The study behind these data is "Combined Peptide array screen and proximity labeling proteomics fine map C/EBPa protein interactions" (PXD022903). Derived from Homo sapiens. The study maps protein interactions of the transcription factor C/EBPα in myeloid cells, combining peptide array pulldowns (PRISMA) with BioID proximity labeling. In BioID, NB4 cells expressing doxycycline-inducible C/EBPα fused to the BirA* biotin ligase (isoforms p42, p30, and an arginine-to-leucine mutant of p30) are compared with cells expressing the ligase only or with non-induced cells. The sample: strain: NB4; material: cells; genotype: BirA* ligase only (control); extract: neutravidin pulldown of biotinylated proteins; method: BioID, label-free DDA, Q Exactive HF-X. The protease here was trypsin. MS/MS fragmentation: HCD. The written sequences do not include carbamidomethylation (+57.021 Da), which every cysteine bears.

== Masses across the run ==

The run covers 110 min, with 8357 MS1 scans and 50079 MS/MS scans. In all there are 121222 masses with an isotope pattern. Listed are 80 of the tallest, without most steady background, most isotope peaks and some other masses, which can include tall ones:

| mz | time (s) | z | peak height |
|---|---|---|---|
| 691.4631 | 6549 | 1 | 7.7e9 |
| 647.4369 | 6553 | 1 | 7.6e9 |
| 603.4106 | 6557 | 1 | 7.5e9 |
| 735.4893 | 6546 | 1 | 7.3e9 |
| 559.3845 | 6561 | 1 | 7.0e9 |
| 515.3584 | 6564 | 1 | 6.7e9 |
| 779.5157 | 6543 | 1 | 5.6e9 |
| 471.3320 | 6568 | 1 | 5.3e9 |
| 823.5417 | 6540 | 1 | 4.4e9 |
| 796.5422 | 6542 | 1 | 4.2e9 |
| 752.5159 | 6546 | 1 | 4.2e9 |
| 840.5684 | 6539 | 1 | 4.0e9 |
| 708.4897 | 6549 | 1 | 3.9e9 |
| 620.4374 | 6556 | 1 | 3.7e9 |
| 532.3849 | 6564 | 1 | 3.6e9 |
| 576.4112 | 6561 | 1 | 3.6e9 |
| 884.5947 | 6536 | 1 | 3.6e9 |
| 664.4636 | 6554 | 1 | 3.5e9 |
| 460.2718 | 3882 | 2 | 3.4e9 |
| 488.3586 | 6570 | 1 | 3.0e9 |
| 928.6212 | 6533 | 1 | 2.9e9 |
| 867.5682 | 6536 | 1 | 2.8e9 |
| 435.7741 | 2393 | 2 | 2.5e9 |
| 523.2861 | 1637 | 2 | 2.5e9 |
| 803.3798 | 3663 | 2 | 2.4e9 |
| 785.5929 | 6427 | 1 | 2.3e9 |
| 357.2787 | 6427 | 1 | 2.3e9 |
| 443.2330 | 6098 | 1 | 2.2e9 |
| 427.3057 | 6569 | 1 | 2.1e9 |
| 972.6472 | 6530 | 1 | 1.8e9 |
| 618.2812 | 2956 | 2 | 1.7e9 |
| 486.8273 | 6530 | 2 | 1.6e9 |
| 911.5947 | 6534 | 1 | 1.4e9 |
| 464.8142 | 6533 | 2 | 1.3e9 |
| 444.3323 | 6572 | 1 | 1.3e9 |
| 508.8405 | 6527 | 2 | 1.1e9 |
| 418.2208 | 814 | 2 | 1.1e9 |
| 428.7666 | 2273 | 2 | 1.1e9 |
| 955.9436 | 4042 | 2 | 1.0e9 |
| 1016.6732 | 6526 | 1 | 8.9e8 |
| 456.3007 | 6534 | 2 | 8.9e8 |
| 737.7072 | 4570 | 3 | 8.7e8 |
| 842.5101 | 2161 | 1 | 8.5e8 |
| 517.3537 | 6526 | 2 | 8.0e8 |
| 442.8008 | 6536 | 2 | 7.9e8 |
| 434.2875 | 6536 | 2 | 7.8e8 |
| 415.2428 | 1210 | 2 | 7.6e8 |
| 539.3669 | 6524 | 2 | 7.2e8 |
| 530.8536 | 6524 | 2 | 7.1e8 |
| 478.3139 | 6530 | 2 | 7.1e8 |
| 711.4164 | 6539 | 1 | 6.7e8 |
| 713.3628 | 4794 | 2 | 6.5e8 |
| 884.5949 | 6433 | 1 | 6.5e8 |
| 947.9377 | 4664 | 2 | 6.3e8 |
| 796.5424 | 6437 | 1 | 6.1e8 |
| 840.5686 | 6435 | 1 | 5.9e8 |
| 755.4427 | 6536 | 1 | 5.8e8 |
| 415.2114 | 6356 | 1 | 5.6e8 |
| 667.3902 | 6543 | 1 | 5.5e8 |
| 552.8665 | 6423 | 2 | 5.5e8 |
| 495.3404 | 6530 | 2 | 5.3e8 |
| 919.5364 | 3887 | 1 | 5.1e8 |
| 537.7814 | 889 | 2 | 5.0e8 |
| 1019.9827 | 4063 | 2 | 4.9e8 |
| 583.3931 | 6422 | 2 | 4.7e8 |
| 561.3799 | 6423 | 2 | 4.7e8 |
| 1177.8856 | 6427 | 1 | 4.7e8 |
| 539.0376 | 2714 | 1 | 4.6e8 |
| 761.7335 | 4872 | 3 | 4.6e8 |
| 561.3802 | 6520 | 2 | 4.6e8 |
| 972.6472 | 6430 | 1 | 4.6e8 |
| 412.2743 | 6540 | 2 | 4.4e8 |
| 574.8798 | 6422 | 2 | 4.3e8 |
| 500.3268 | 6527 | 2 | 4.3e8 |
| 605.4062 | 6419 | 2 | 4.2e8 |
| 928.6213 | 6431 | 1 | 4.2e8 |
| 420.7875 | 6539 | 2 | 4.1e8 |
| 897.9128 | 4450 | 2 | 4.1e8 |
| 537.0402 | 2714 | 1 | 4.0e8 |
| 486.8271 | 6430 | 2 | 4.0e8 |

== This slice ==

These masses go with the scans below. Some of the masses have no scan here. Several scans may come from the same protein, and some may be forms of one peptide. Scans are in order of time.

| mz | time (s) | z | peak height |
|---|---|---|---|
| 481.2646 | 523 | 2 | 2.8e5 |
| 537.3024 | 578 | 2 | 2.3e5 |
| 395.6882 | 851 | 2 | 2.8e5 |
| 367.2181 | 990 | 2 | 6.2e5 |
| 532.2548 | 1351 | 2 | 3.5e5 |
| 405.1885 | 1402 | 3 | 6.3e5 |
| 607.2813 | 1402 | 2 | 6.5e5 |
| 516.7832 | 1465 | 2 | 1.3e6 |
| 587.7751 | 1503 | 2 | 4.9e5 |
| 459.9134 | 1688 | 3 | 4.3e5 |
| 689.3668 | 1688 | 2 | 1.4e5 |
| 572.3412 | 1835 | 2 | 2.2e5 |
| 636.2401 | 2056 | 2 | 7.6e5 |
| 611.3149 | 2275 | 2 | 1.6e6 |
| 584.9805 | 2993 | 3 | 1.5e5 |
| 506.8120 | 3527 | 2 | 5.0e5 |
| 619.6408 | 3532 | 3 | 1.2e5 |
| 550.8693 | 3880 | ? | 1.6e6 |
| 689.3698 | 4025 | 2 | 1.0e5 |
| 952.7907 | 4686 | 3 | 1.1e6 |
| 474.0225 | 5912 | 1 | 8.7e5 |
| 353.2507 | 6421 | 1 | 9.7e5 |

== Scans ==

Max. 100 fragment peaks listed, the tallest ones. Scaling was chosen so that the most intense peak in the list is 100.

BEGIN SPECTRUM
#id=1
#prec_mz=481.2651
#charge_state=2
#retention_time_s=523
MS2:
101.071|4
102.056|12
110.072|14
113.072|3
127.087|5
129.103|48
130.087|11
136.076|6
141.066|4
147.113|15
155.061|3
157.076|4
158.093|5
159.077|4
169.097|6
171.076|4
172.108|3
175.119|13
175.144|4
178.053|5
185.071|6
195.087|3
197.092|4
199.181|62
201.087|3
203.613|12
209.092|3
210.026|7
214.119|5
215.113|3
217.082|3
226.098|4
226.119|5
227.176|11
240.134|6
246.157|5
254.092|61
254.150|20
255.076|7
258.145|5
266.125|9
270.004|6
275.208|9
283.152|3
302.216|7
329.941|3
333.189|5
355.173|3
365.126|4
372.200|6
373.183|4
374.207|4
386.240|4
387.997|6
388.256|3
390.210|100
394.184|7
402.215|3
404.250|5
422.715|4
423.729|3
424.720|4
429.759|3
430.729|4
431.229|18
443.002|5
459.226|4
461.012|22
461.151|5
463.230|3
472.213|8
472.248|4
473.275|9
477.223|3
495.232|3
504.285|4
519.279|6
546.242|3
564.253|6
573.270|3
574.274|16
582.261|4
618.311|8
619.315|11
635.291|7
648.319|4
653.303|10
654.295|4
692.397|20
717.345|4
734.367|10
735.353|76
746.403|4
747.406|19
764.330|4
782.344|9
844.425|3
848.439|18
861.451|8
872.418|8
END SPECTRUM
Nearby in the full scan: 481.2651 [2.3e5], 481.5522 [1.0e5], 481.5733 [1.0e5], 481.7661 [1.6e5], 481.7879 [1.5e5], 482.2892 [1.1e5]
Interpreted peaks: 147.113 [y1], 275.208 [y2], 404.250 [y3], 519.279 [y4], 648.319 [y5], 735.353 [y6], 848.439 [y7], 424.720 [y7++], 227.176 [b2], 129.103 [y1-H2O], 130.087 [y1-NH3], 386.240 [y3-H2O], 717.345 [y6-H2O], 199.181 [a2], 461.151 [int SEDE], 102.056 [immonium E]
Potential peptides:
* IISEDEKK (prob. 99%)

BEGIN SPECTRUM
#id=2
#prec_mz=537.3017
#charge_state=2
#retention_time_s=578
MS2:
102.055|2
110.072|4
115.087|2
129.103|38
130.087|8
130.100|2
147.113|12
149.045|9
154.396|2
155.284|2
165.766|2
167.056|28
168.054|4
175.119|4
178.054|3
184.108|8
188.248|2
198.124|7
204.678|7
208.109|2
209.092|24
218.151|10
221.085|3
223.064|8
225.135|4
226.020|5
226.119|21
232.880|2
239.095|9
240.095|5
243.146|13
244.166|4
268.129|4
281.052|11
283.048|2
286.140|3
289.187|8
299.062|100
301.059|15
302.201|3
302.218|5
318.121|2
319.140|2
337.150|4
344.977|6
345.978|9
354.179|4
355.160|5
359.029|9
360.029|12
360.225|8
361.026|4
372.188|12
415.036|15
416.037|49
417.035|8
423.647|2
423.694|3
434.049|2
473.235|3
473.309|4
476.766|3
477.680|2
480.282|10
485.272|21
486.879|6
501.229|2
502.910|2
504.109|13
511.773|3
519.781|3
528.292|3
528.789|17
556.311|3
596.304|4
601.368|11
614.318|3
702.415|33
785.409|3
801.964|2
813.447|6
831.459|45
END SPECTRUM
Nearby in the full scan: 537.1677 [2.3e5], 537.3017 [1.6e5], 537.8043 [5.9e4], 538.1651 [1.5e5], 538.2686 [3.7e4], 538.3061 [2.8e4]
Interpreted peaks: 147.113 [y1], 218.151 [y2], 289.187 [y3], 360.225 [y4], 473.309 [y5], 601.368 [y7], 702.415 [y8], 831.459 [y9], 480.282 [y10++], 243.146 [b2], 372.188 [b3], 473.235 [b4], 785.409 [b8], 129.103 [y1-H2O], 130.087 [y1-NH3], 813.447 [y9-H2O], 225.135 [b2-H2O], 226.119 [b2-NH3], 354.179 [b3-H2O], 355.160 [b3-NH3], 528.292 [p-H2O++], 528.789 [p-NH3++], 102.055 [immonium E]
Potential peptides:
* NKETGALAAAK (prob. 99%)

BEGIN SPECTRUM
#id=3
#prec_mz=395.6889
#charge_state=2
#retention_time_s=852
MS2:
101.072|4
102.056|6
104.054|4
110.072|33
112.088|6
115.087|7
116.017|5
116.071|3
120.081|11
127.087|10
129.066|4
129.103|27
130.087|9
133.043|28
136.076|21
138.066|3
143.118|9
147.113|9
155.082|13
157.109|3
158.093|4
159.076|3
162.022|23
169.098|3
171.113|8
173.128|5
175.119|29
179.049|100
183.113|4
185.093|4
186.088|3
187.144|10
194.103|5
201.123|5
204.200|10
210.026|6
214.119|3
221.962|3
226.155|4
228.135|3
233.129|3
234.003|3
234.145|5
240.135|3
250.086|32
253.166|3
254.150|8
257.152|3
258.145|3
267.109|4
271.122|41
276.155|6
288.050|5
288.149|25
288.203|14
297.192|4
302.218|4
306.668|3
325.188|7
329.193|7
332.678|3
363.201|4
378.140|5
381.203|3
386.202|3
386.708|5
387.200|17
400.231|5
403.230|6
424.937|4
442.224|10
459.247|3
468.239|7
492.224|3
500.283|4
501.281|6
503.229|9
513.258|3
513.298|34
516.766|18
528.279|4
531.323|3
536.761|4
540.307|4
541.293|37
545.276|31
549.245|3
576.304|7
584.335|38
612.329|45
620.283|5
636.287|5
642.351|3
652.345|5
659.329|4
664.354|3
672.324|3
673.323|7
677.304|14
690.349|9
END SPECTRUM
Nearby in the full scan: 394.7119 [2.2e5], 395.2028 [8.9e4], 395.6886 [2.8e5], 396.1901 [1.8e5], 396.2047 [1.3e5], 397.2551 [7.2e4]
Interpreted peaks: 179.049 [y1], 250.086 [y2], 503.229 [y5], 659.329 [y6], 288.149 [b2], 442.224 [b4], 541.293 [b5], 612.329 [b6], 306.668 [b6++], 271.122 [b2-NH3], 513.298 [a5], 584.335 [a6], 228.135 [int GVA], 254.150 [int PGV], 325.188 [int PGVA], 104.054 [immonium M], 112.088 [immonium R-NH3], 133.043 [immonium C(cam)]
Potential peptides:
* MRPGVAC (prob. 90%)

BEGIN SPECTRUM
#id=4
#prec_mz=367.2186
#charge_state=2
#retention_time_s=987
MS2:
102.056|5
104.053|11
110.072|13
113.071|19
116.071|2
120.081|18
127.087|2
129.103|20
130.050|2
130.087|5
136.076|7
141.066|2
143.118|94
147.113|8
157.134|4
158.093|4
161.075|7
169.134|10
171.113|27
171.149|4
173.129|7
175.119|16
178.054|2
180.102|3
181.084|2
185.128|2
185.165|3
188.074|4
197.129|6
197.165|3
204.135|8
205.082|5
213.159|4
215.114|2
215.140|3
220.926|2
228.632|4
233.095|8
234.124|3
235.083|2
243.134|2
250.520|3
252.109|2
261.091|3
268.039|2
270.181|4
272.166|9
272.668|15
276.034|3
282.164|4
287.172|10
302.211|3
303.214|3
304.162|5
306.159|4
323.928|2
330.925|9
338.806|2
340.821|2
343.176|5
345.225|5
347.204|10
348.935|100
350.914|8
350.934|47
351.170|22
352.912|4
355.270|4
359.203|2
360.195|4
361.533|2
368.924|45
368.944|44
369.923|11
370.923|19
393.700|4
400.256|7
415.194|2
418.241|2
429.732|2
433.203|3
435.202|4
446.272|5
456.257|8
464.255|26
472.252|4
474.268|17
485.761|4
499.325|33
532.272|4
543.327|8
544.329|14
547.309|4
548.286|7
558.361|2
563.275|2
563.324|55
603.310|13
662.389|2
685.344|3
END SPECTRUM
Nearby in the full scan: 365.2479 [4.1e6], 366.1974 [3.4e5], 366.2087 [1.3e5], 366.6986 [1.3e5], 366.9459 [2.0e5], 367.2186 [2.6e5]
Interpreted peaks: 147.113 [y1], 204.135 [y2], 351.170 [y3], 464.255 [y4], 563.324 [y5], 282.164 [y5++], 662.389 [y6], 171.113 [b2], 270.181 [b3], 129.103 [y1-H2O], 130.087 [y1-NH3], 287.172 [y3-CH4SO], 400.256 [y4-CH4SO], 499.325 [y5-CH4SO], 143.118 [a2], 360.195 [int VLM(ox)], 104.053 [immonium M]
Potential peptides:
* AVVLM(ox)GK (prob. 99%)

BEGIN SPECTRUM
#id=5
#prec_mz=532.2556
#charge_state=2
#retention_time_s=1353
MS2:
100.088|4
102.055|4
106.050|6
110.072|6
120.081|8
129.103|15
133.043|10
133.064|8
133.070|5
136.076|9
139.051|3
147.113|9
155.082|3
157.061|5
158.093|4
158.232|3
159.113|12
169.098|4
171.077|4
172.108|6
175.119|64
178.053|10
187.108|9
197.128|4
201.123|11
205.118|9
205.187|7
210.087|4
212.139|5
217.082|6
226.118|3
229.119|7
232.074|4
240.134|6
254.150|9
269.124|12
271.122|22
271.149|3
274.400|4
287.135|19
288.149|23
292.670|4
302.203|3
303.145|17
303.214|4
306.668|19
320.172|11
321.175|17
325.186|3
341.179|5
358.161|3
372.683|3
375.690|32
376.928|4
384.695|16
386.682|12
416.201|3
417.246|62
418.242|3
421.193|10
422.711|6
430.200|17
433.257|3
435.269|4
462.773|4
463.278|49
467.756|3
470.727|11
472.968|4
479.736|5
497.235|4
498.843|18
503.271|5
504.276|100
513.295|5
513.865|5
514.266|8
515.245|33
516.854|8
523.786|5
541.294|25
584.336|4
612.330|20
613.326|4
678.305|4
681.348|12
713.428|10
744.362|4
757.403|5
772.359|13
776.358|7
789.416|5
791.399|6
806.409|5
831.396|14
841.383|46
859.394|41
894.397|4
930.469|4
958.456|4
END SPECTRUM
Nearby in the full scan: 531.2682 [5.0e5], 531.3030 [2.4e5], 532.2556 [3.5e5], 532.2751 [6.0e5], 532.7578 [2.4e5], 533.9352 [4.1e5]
Relative to scan 3, this peptide measures about 273.13 Da heavier. Recurring here: scan 3's b2, b5, b6 and b6++. Shifted by that mass: scan 3's y5 to 776.358 (y8 here).
Interpreted peaks: 106.050 [y1], 205.118 [y2], 776.358 [y8], 288.149 [b2], 541.294 [b5], 271.149 [b5++], 612.330 [b6], 306.668 [b6++], 772.359 [b7], 386.682 [b7++], 859.394 [b8], 430.200 [b8++], 958.456 [b9], 479.736 [b9++], 187.108 [y2-H2O], 271.122 [b2-NH3], 841.383 [b8-H2O], 421.193 [b8-H2O++], 470.727 [b9-H2O++], 513.295 [a5], 584.336 [a6], 744.362 [a7], 831.396 [a8], 930.469 [a9], 254.150 [int PGV], 325.186 [int PGVA], 133.043 [immonium C(cam)]
Potential peptides:
* MRPGVACSVS (prob. 98%)

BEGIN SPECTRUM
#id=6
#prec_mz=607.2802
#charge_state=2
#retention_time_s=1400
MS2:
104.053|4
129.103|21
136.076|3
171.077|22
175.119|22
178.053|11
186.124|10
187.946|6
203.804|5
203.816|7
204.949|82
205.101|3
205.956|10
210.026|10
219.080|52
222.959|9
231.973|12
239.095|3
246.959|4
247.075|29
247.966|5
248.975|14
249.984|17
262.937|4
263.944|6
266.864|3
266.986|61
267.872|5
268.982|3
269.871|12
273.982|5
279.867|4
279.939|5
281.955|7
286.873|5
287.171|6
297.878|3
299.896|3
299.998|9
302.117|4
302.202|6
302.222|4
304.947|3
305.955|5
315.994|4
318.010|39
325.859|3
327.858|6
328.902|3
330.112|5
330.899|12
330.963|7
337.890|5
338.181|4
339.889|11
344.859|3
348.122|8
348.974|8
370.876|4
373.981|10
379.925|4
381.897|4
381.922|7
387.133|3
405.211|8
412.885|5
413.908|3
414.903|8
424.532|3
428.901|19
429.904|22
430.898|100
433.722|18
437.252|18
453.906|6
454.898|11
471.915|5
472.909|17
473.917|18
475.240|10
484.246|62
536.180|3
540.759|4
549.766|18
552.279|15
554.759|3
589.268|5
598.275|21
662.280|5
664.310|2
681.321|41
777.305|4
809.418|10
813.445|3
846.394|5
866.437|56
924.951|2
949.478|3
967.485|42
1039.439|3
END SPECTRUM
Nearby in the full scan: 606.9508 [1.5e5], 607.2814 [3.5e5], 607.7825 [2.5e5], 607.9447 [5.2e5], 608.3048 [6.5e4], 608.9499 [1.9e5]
Interpreted peaks: 175.119 [y1], 338.181 [y2], 437.252 [y3], 552.279 [y4], 681.321 [y5], 809.418 [y6], 405.211 [y6++], 866.437 [y7], 433.722 [y7++], 967.485 [y8], 484.246 [y8++], 549.766 [y9++], 247.075 [b2], 348.122 [b3], 662.280 [b6], 777.305 [b7], 1039.439 [b9], 949.478 [y8-H2O], 475.240 [y8-H2O++], 540.759 [y9-H2O++], 330.112 [b3-H2O], 387.133 [b4-H2O], 219.080 [a2], 598.275 [p-H2O++], 287.171 [int TGK], 104.053 [immonium M], 136.076 [immonium Y]
Potential peptides:
* DMTGKEDVYR (prob. 99%)

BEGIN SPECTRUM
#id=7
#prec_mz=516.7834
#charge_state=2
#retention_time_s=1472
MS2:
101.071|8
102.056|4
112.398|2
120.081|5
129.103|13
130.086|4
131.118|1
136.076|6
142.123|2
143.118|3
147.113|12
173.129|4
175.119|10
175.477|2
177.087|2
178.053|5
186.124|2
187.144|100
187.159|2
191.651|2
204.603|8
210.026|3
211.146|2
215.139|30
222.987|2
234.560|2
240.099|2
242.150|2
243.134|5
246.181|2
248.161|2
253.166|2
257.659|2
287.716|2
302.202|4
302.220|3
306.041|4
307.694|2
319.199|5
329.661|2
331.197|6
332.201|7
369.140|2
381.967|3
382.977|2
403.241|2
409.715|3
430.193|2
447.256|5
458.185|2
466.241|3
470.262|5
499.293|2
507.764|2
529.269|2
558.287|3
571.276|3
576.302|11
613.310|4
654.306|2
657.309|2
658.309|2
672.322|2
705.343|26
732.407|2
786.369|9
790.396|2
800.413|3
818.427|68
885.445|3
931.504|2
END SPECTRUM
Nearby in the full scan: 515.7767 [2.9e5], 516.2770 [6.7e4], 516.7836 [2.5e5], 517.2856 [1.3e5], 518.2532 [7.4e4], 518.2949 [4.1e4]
Interpreted peaks: 147.113 [y1], 248.161 [y2], 319.199 [y3], 447.256 [y4], 576.302 [y5], 705.343 [y6], 818.427 [y7], 409.715 [y7++], 931.504 [y8], 215.139 [b2], 129.103 [y1-H2O], 130.086 [y1-NH3], 558.287 [y5-H2O], 800.413 [y7-H2O], 187.144 [a2], 243.134 [int IE], 430.193 [int EQAT], 101.071 [immonium Q], 102.056 [immonium E]
Potential peptides:
* TIIEEQATK (prob. 99%)

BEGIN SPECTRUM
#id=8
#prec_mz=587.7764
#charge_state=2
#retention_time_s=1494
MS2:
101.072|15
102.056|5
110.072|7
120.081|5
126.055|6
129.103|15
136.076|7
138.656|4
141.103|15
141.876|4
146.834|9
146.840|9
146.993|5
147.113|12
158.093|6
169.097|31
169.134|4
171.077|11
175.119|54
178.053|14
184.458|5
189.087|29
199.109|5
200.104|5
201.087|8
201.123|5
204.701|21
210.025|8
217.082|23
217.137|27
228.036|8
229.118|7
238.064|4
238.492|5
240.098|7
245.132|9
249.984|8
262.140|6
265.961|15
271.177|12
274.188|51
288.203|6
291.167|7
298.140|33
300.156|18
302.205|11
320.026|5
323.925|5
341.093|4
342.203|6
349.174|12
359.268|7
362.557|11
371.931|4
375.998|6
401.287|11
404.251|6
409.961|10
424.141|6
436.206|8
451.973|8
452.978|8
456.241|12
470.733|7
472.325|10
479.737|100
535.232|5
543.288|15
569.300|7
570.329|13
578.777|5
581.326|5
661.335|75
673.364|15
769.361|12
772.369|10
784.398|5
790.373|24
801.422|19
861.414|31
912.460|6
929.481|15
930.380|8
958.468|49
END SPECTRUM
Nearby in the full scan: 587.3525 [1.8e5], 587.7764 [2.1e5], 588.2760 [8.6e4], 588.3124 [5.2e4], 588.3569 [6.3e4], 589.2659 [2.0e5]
Interpreted peaks: 147.113 [y1], 291.167 [y3], 404.251 [y4], 661.335 [y6], 790.373 [y7], 861.414 [y8], 958.468 [y9], 479.737 [y9++], 217.082 [b2], 129.103 [y1-H2O], 772.369 [y7-H2O], 470.733 [y9-H2O++], 189.087 [a2], 298.140 [int EPA], 102.056 [immonium E]
Potential peptides:
* SEPAEPCIGSK (prob. 99%)

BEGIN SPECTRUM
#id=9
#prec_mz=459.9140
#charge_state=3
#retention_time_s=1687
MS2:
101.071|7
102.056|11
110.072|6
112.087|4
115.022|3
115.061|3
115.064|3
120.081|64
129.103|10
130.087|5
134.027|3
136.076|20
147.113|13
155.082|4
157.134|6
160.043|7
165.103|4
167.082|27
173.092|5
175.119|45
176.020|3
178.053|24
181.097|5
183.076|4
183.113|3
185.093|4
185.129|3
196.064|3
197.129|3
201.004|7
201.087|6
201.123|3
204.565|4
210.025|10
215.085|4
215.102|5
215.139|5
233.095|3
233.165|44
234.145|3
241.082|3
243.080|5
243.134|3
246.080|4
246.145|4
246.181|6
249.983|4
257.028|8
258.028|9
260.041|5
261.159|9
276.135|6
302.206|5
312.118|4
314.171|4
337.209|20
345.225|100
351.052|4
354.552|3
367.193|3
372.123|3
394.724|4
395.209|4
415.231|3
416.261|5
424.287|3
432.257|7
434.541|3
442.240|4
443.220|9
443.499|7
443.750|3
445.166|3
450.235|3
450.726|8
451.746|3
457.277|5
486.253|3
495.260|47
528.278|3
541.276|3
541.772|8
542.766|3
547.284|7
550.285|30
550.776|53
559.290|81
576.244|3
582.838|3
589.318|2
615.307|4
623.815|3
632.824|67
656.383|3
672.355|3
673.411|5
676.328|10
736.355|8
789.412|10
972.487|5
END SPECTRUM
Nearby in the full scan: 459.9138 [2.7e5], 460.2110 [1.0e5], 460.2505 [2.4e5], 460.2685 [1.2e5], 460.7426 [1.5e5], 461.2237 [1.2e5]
Interpreted peaks: 175.119 [y1], 673.411 [y5], 337.209 [y5++], 394.724 [y6++], 451.746 [y7++], 495.260 [y8++], 559.290 [y9++], 632.824 [y10++], 261.159 [b2], 656.383 [y5-NH3], 972.487 [y8-NH3], 486.253 [y8-H2O++], 550.285 [y9-H2O++], 550.776 [y9-NH3++], 623.815 [y10-H2O++], 233.165 [a2], 197.129 [int TL-H2O], 215.139 [int TL], 276.135 [int FQ], 445.166 [int QSND], 101.071 [immonium Q], 112.087 [immonium R-NH3], 120.081 [immonium F]
Potential peptides:
* LFQSNDQTLRR (prob. 99%)
Probably co-isolated: EMEAELEDERK (3+), giving 147.113 [y1], 432.257 [y3], 547.284 [y4], 676.328 [y5], 789.412 [y6]

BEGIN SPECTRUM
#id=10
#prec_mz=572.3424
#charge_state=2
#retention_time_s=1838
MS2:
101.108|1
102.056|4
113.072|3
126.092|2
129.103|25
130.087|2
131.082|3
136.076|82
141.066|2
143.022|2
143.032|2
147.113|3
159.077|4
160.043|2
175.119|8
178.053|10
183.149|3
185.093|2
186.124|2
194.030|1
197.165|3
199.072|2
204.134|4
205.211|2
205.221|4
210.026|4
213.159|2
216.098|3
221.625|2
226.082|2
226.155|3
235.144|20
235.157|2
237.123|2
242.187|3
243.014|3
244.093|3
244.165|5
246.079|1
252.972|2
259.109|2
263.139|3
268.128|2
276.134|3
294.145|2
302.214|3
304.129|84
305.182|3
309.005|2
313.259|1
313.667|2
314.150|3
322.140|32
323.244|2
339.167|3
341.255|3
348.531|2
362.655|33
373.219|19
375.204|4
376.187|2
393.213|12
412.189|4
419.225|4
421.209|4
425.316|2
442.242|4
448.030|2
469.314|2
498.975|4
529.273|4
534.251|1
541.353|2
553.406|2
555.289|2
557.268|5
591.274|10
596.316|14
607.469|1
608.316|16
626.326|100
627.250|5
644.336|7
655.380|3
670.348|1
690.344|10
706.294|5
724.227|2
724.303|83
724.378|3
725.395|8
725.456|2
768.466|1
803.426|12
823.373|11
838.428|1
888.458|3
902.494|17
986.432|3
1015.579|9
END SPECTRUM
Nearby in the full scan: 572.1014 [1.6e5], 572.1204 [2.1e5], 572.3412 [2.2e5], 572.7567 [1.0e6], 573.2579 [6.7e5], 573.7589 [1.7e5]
Interpreted peaks: 147.113 [y1], 204.134 [y2], 305.182 [y3], 419.225 [y5], 534.251 [y6], 591.274 [y7], 690.344 [y8], 803.426 [y9], 902.494 [y10], 1015.579 [y11], 242.187 [b2], 341.255 [b3], 553.406 [b5], 725.456 [b7], 129.103 [y1-H2O], 130.087 [y1-NH3], 186.124 [y2-H2O], 393.213 [y9-H2O++], 323.244 [b3-H2O], 101.108 [a1], 313.259 [a3]
Potential peptides:
* KLVLVGDGGTGK (prob. 90%)

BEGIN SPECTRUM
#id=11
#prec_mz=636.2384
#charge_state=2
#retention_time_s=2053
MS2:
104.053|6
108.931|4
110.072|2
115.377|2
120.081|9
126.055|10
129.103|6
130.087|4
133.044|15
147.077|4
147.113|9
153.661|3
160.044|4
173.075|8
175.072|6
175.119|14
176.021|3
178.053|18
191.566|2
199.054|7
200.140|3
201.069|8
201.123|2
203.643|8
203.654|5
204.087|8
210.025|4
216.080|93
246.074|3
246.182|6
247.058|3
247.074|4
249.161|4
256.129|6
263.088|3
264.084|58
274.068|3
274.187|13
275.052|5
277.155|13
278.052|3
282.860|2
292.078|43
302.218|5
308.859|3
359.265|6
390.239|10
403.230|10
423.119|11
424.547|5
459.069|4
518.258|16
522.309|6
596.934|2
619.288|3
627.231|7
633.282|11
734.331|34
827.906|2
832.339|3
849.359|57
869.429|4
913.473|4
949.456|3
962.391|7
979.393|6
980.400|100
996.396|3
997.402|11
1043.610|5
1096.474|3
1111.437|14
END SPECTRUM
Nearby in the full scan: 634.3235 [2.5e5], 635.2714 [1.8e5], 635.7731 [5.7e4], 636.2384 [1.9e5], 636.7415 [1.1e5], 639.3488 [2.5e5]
Interpreted peaks: 175.119 [y1], 274.187 [y2], 403.230 [y3], 518.258 [y4], 633.282 [y5], 734.331 [y6], 849.359 [y7], 980.400 [y8], 1111.437 [y9], 292.078 [b2], 423.119 [b3], 832.339 [y7-NH3], 962.391 [y8-H2O], 274.068 [b2-H2O], 133.044 [a1], 264.084 [a2], 627.231 [p-H2O++], 247.074 [int MD], 263.088 [int MM], 104.053 [immonium M]
Potential peptides:
* CMMDTDDEVR (prob. 99%)

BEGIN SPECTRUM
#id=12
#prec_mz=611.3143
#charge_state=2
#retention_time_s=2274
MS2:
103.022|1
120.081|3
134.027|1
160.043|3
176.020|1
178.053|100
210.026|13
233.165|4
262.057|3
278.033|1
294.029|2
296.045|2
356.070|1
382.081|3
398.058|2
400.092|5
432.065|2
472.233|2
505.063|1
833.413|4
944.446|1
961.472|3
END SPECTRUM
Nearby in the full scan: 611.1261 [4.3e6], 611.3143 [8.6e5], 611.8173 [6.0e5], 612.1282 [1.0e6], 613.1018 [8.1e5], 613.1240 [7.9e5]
Interpreted peaks: 833.413 [y7], 961.472 [y8], 944.446 [y8-NH3], 472.233 [y8-H2O++], 233.165 [a2], 120.081 [immonium F]
Potential peptides:
* LFQSNDQTLR (prob. 60%)

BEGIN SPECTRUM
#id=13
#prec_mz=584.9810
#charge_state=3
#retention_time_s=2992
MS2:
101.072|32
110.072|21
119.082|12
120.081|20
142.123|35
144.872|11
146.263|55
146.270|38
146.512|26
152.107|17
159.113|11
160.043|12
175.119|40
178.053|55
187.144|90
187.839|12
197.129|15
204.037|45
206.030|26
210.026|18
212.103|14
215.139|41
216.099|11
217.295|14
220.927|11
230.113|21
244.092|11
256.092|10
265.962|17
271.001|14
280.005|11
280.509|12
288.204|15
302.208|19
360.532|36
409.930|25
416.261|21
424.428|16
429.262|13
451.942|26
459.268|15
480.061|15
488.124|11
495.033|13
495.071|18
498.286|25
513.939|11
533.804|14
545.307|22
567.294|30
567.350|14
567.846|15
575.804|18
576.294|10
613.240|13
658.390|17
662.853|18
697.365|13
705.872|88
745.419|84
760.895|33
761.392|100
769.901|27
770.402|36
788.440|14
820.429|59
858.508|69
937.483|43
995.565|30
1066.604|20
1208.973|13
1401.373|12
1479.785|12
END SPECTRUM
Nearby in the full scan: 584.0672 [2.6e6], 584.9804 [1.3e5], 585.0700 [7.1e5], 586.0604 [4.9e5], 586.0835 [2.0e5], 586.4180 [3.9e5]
Interpreted peaks: 175.119 [y1], 416.261 [y3], 545.307 [y4], 658.390 [y5], 745.419 [y6], 858.508 [y7], 995.565 [y8], 498.286 [y8++], 1066.604 [y9], 533.804 [y9++], 705.872 [y12++], 769.901 [y13++], 820.429 [y14++], 215.139 [b2], 697.365 [y12-NH3++], 760.895 [y13-H2O++], 761.392 [y13-NH3++], 197.129 [b2-H2O], 187.144 [a2], 212.103 [int TQ-H2O], 216.099 [int QS], 230.113 [int TQ], 101.072 [immonium Q], 110.072 [immonium H], 770.402 [y13++ isotope]
Potential peptides:
* LTQSEQAHLSLELQR (prob. 99%)

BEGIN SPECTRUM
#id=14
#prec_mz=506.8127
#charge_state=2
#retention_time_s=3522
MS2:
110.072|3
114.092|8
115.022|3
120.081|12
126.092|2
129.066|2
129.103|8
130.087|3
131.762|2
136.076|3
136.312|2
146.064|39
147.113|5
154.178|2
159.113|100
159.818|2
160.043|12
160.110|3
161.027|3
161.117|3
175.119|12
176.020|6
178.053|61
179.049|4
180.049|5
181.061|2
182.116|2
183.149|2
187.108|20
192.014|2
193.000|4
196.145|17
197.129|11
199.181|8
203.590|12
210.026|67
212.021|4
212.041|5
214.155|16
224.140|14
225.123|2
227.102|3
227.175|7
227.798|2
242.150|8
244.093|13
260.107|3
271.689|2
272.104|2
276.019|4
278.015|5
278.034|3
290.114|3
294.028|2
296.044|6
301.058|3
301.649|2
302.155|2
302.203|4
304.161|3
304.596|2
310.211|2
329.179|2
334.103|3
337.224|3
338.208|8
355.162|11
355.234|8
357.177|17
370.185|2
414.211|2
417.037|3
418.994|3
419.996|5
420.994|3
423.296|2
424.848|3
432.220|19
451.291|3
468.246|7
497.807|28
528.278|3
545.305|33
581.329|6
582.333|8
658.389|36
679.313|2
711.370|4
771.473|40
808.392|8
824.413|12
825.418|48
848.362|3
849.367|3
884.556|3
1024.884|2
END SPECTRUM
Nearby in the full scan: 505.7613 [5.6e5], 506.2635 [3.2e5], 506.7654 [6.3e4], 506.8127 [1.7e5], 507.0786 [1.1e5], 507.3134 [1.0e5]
Interpreted peaks: 175.119 [y1], 304.161 [y2], 432.220 [y3], 545.305 [y4], 658.389 [y5], 771.473 [y6], 884.556 [y7], 242.150 [b2], 355.234 [b3], 414.211 [y3-H2O], 528.278 [y4-NH3], 224.140 [b2-H2O], 225.123 [b2-NH3], 337.224 [b3-H2O], 338.208 [b3-NH3], 451.291 [b4-NH3], 214.155 [a2], 497.807 [p-H2O++]
Potential peptides:
* QLLLIQER (prob. 99%)

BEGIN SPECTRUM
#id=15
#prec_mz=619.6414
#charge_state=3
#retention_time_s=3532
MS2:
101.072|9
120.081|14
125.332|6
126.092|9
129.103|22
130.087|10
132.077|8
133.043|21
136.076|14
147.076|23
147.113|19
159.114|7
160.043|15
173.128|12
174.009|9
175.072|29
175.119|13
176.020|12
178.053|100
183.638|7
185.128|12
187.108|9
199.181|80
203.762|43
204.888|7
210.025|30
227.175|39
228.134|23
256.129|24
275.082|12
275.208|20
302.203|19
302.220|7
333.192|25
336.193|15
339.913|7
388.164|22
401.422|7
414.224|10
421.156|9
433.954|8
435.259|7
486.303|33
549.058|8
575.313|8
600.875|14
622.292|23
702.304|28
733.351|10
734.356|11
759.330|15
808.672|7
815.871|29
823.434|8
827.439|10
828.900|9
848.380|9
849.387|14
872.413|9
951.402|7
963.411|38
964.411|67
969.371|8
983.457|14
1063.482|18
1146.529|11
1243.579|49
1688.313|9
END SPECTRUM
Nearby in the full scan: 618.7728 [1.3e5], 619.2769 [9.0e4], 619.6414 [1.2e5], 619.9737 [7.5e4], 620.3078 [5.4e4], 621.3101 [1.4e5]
Interpreted peaks: 147.113 [y1], 275.208 [y2], 575.313 [y5], 823.434 [y7], 983.457 [y8], 1146.529 [y9], 1243.579 [y10], 622.292 [y10++], 702.304 [y11++], 759.330 [y12++], 815.871 [y13++], 872.413 [y14++], 227.175 [b2], 129.103 [y1-H2O], 130.087 [y1-NH3], 187.108 [y3-NH3++], 199.181 [a2], 388.164 [int LNC], 421.156 [int CPY], 120.081 [immonium F], 133.043 [immonium C(cam)], 136.076 [immonium Y]
Potential peptides:
* ILLNCPYCTFNADKK (prob. 99%)

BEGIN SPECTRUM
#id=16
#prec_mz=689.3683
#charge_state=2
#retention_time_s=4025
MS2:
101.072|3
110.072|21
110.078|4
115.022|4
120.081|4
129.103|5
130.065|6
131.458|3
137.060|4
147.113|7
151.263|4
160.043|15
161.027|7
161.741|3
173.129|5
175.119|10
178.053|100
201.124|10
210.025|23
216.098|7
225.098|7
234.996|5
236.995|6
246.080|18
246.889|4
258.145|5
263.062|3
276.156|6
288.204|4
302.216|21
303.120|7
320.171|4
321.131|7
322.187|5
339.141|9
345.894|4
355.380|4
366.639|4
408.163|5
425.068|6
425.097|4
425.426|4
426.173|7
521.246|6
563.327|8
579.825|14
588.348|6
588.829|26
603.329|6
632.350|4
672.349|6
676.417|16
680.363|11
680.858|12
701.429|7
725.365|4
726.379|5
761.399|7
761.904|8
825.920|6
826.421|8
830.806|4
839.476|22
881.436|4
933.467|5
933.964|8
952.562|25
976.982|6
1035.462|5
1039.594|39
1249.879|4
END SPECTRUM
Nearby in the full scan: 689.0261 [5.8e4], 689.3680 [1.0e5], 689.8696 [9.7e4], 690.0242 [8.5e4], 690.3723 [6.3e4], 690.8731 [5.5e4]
Interpreted peaks: 175.119 [y1], 322.187 [y2], 563.327 [y5], 676.417 [y6], 839.476 [y7], 952.562 [y8], 1039.594 [y9], 588.829 [y10++], 632.350 [y11++], 339.141 [b3], 426.173 [b4], 579.825 [y10-H2O++], 321.131 [b3-H2O], 408.163 [b4-H2O], 521.246 [b5-H2O], 680.363 [p-H2O++], 680.858 [p-NH3++], 110.072 [immonium H], 120.081 [immonium F]
Potential peptides:
* NSHSLYLAGIFR (prob. 99%)

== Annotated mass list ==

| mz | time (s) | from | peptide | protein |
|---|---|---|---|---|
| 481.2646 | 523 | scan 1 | IISEDEKK | STK10 |
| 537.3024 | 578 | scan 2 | NKETGALAAAK | STK10 |
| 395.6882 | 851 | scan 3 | MRPGVAC | RPL9 |
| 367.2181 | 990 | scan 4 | AVVLM(ox)GK | RPLP0 |
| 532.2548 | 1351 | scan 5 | MRPGVACSVS | RPL9 |
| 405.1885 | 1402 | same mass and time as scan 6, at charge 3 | DMTGKEDVYR | COPG2 |
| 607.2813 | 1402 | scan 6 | DMTGKEDVYR | COPG2 |
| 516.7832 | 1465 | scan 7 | TIIEEQATK | NRBF2 |
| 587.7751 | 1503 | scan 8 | SEPAEPCIGSK | NRBF2 |
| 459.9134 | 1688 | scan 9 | LFQSNDQTLRR | COPG2 |
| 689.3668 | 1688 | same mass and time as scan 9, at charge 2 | LFQSNDQTLRR | COPG2 |
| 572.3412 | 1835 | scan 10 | KLVLVGDGGTGK | RAN |
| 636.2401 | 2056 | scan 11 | CMMDTDDEVR | COPG2 |
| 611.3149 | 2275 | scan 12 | LFQSNDQTLR (uncertain) | COPG2, if the peptide is right |
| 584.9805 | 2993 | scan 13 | LTQSEQAHLSLELQR | NRBF2 |
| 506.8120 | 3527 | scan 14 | QLLLIQER | NRBF2 |
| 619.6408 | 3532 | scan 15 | ILLNCPYCTFNADKK | ADNP |
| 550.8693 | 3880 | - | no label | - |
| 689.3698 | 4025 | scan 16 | NSHSLYLAGIFR | COPG2 |
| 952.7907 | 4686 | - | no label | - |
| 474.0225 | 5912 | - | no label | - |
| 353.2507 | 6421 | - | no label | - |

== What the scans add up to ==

- Scans 1 and 2: 2 peptides of Serine/threonine-protein kinase 10 (STK10, O94804). These scans cover residues 55-65 and 547-554 of its 968 residues.
- Scans 3 and 5: 2 peptides of Large ribosomal subunit protein uL6 (RPL9, P32969). These scans cover residues 128-137 of its 192 residues.
- Scans 6, 9, 11 and 16: 4 peptides of Coatomer subunit gamma-2 (COPG2, Q9UBF2). These scans cover residues 76-86, 112-121, 516-525 and 821-832 of its 871 residues. Scan 12 may belong here too.
- Scans 7, 8, 13 and 14: 4 peptides of Nuclear receptor-binding factor 2 (NRBF2, Q96F24). These scans cover residues 47-61, 67-74, 149-159 and 166-174 of its 287 residues.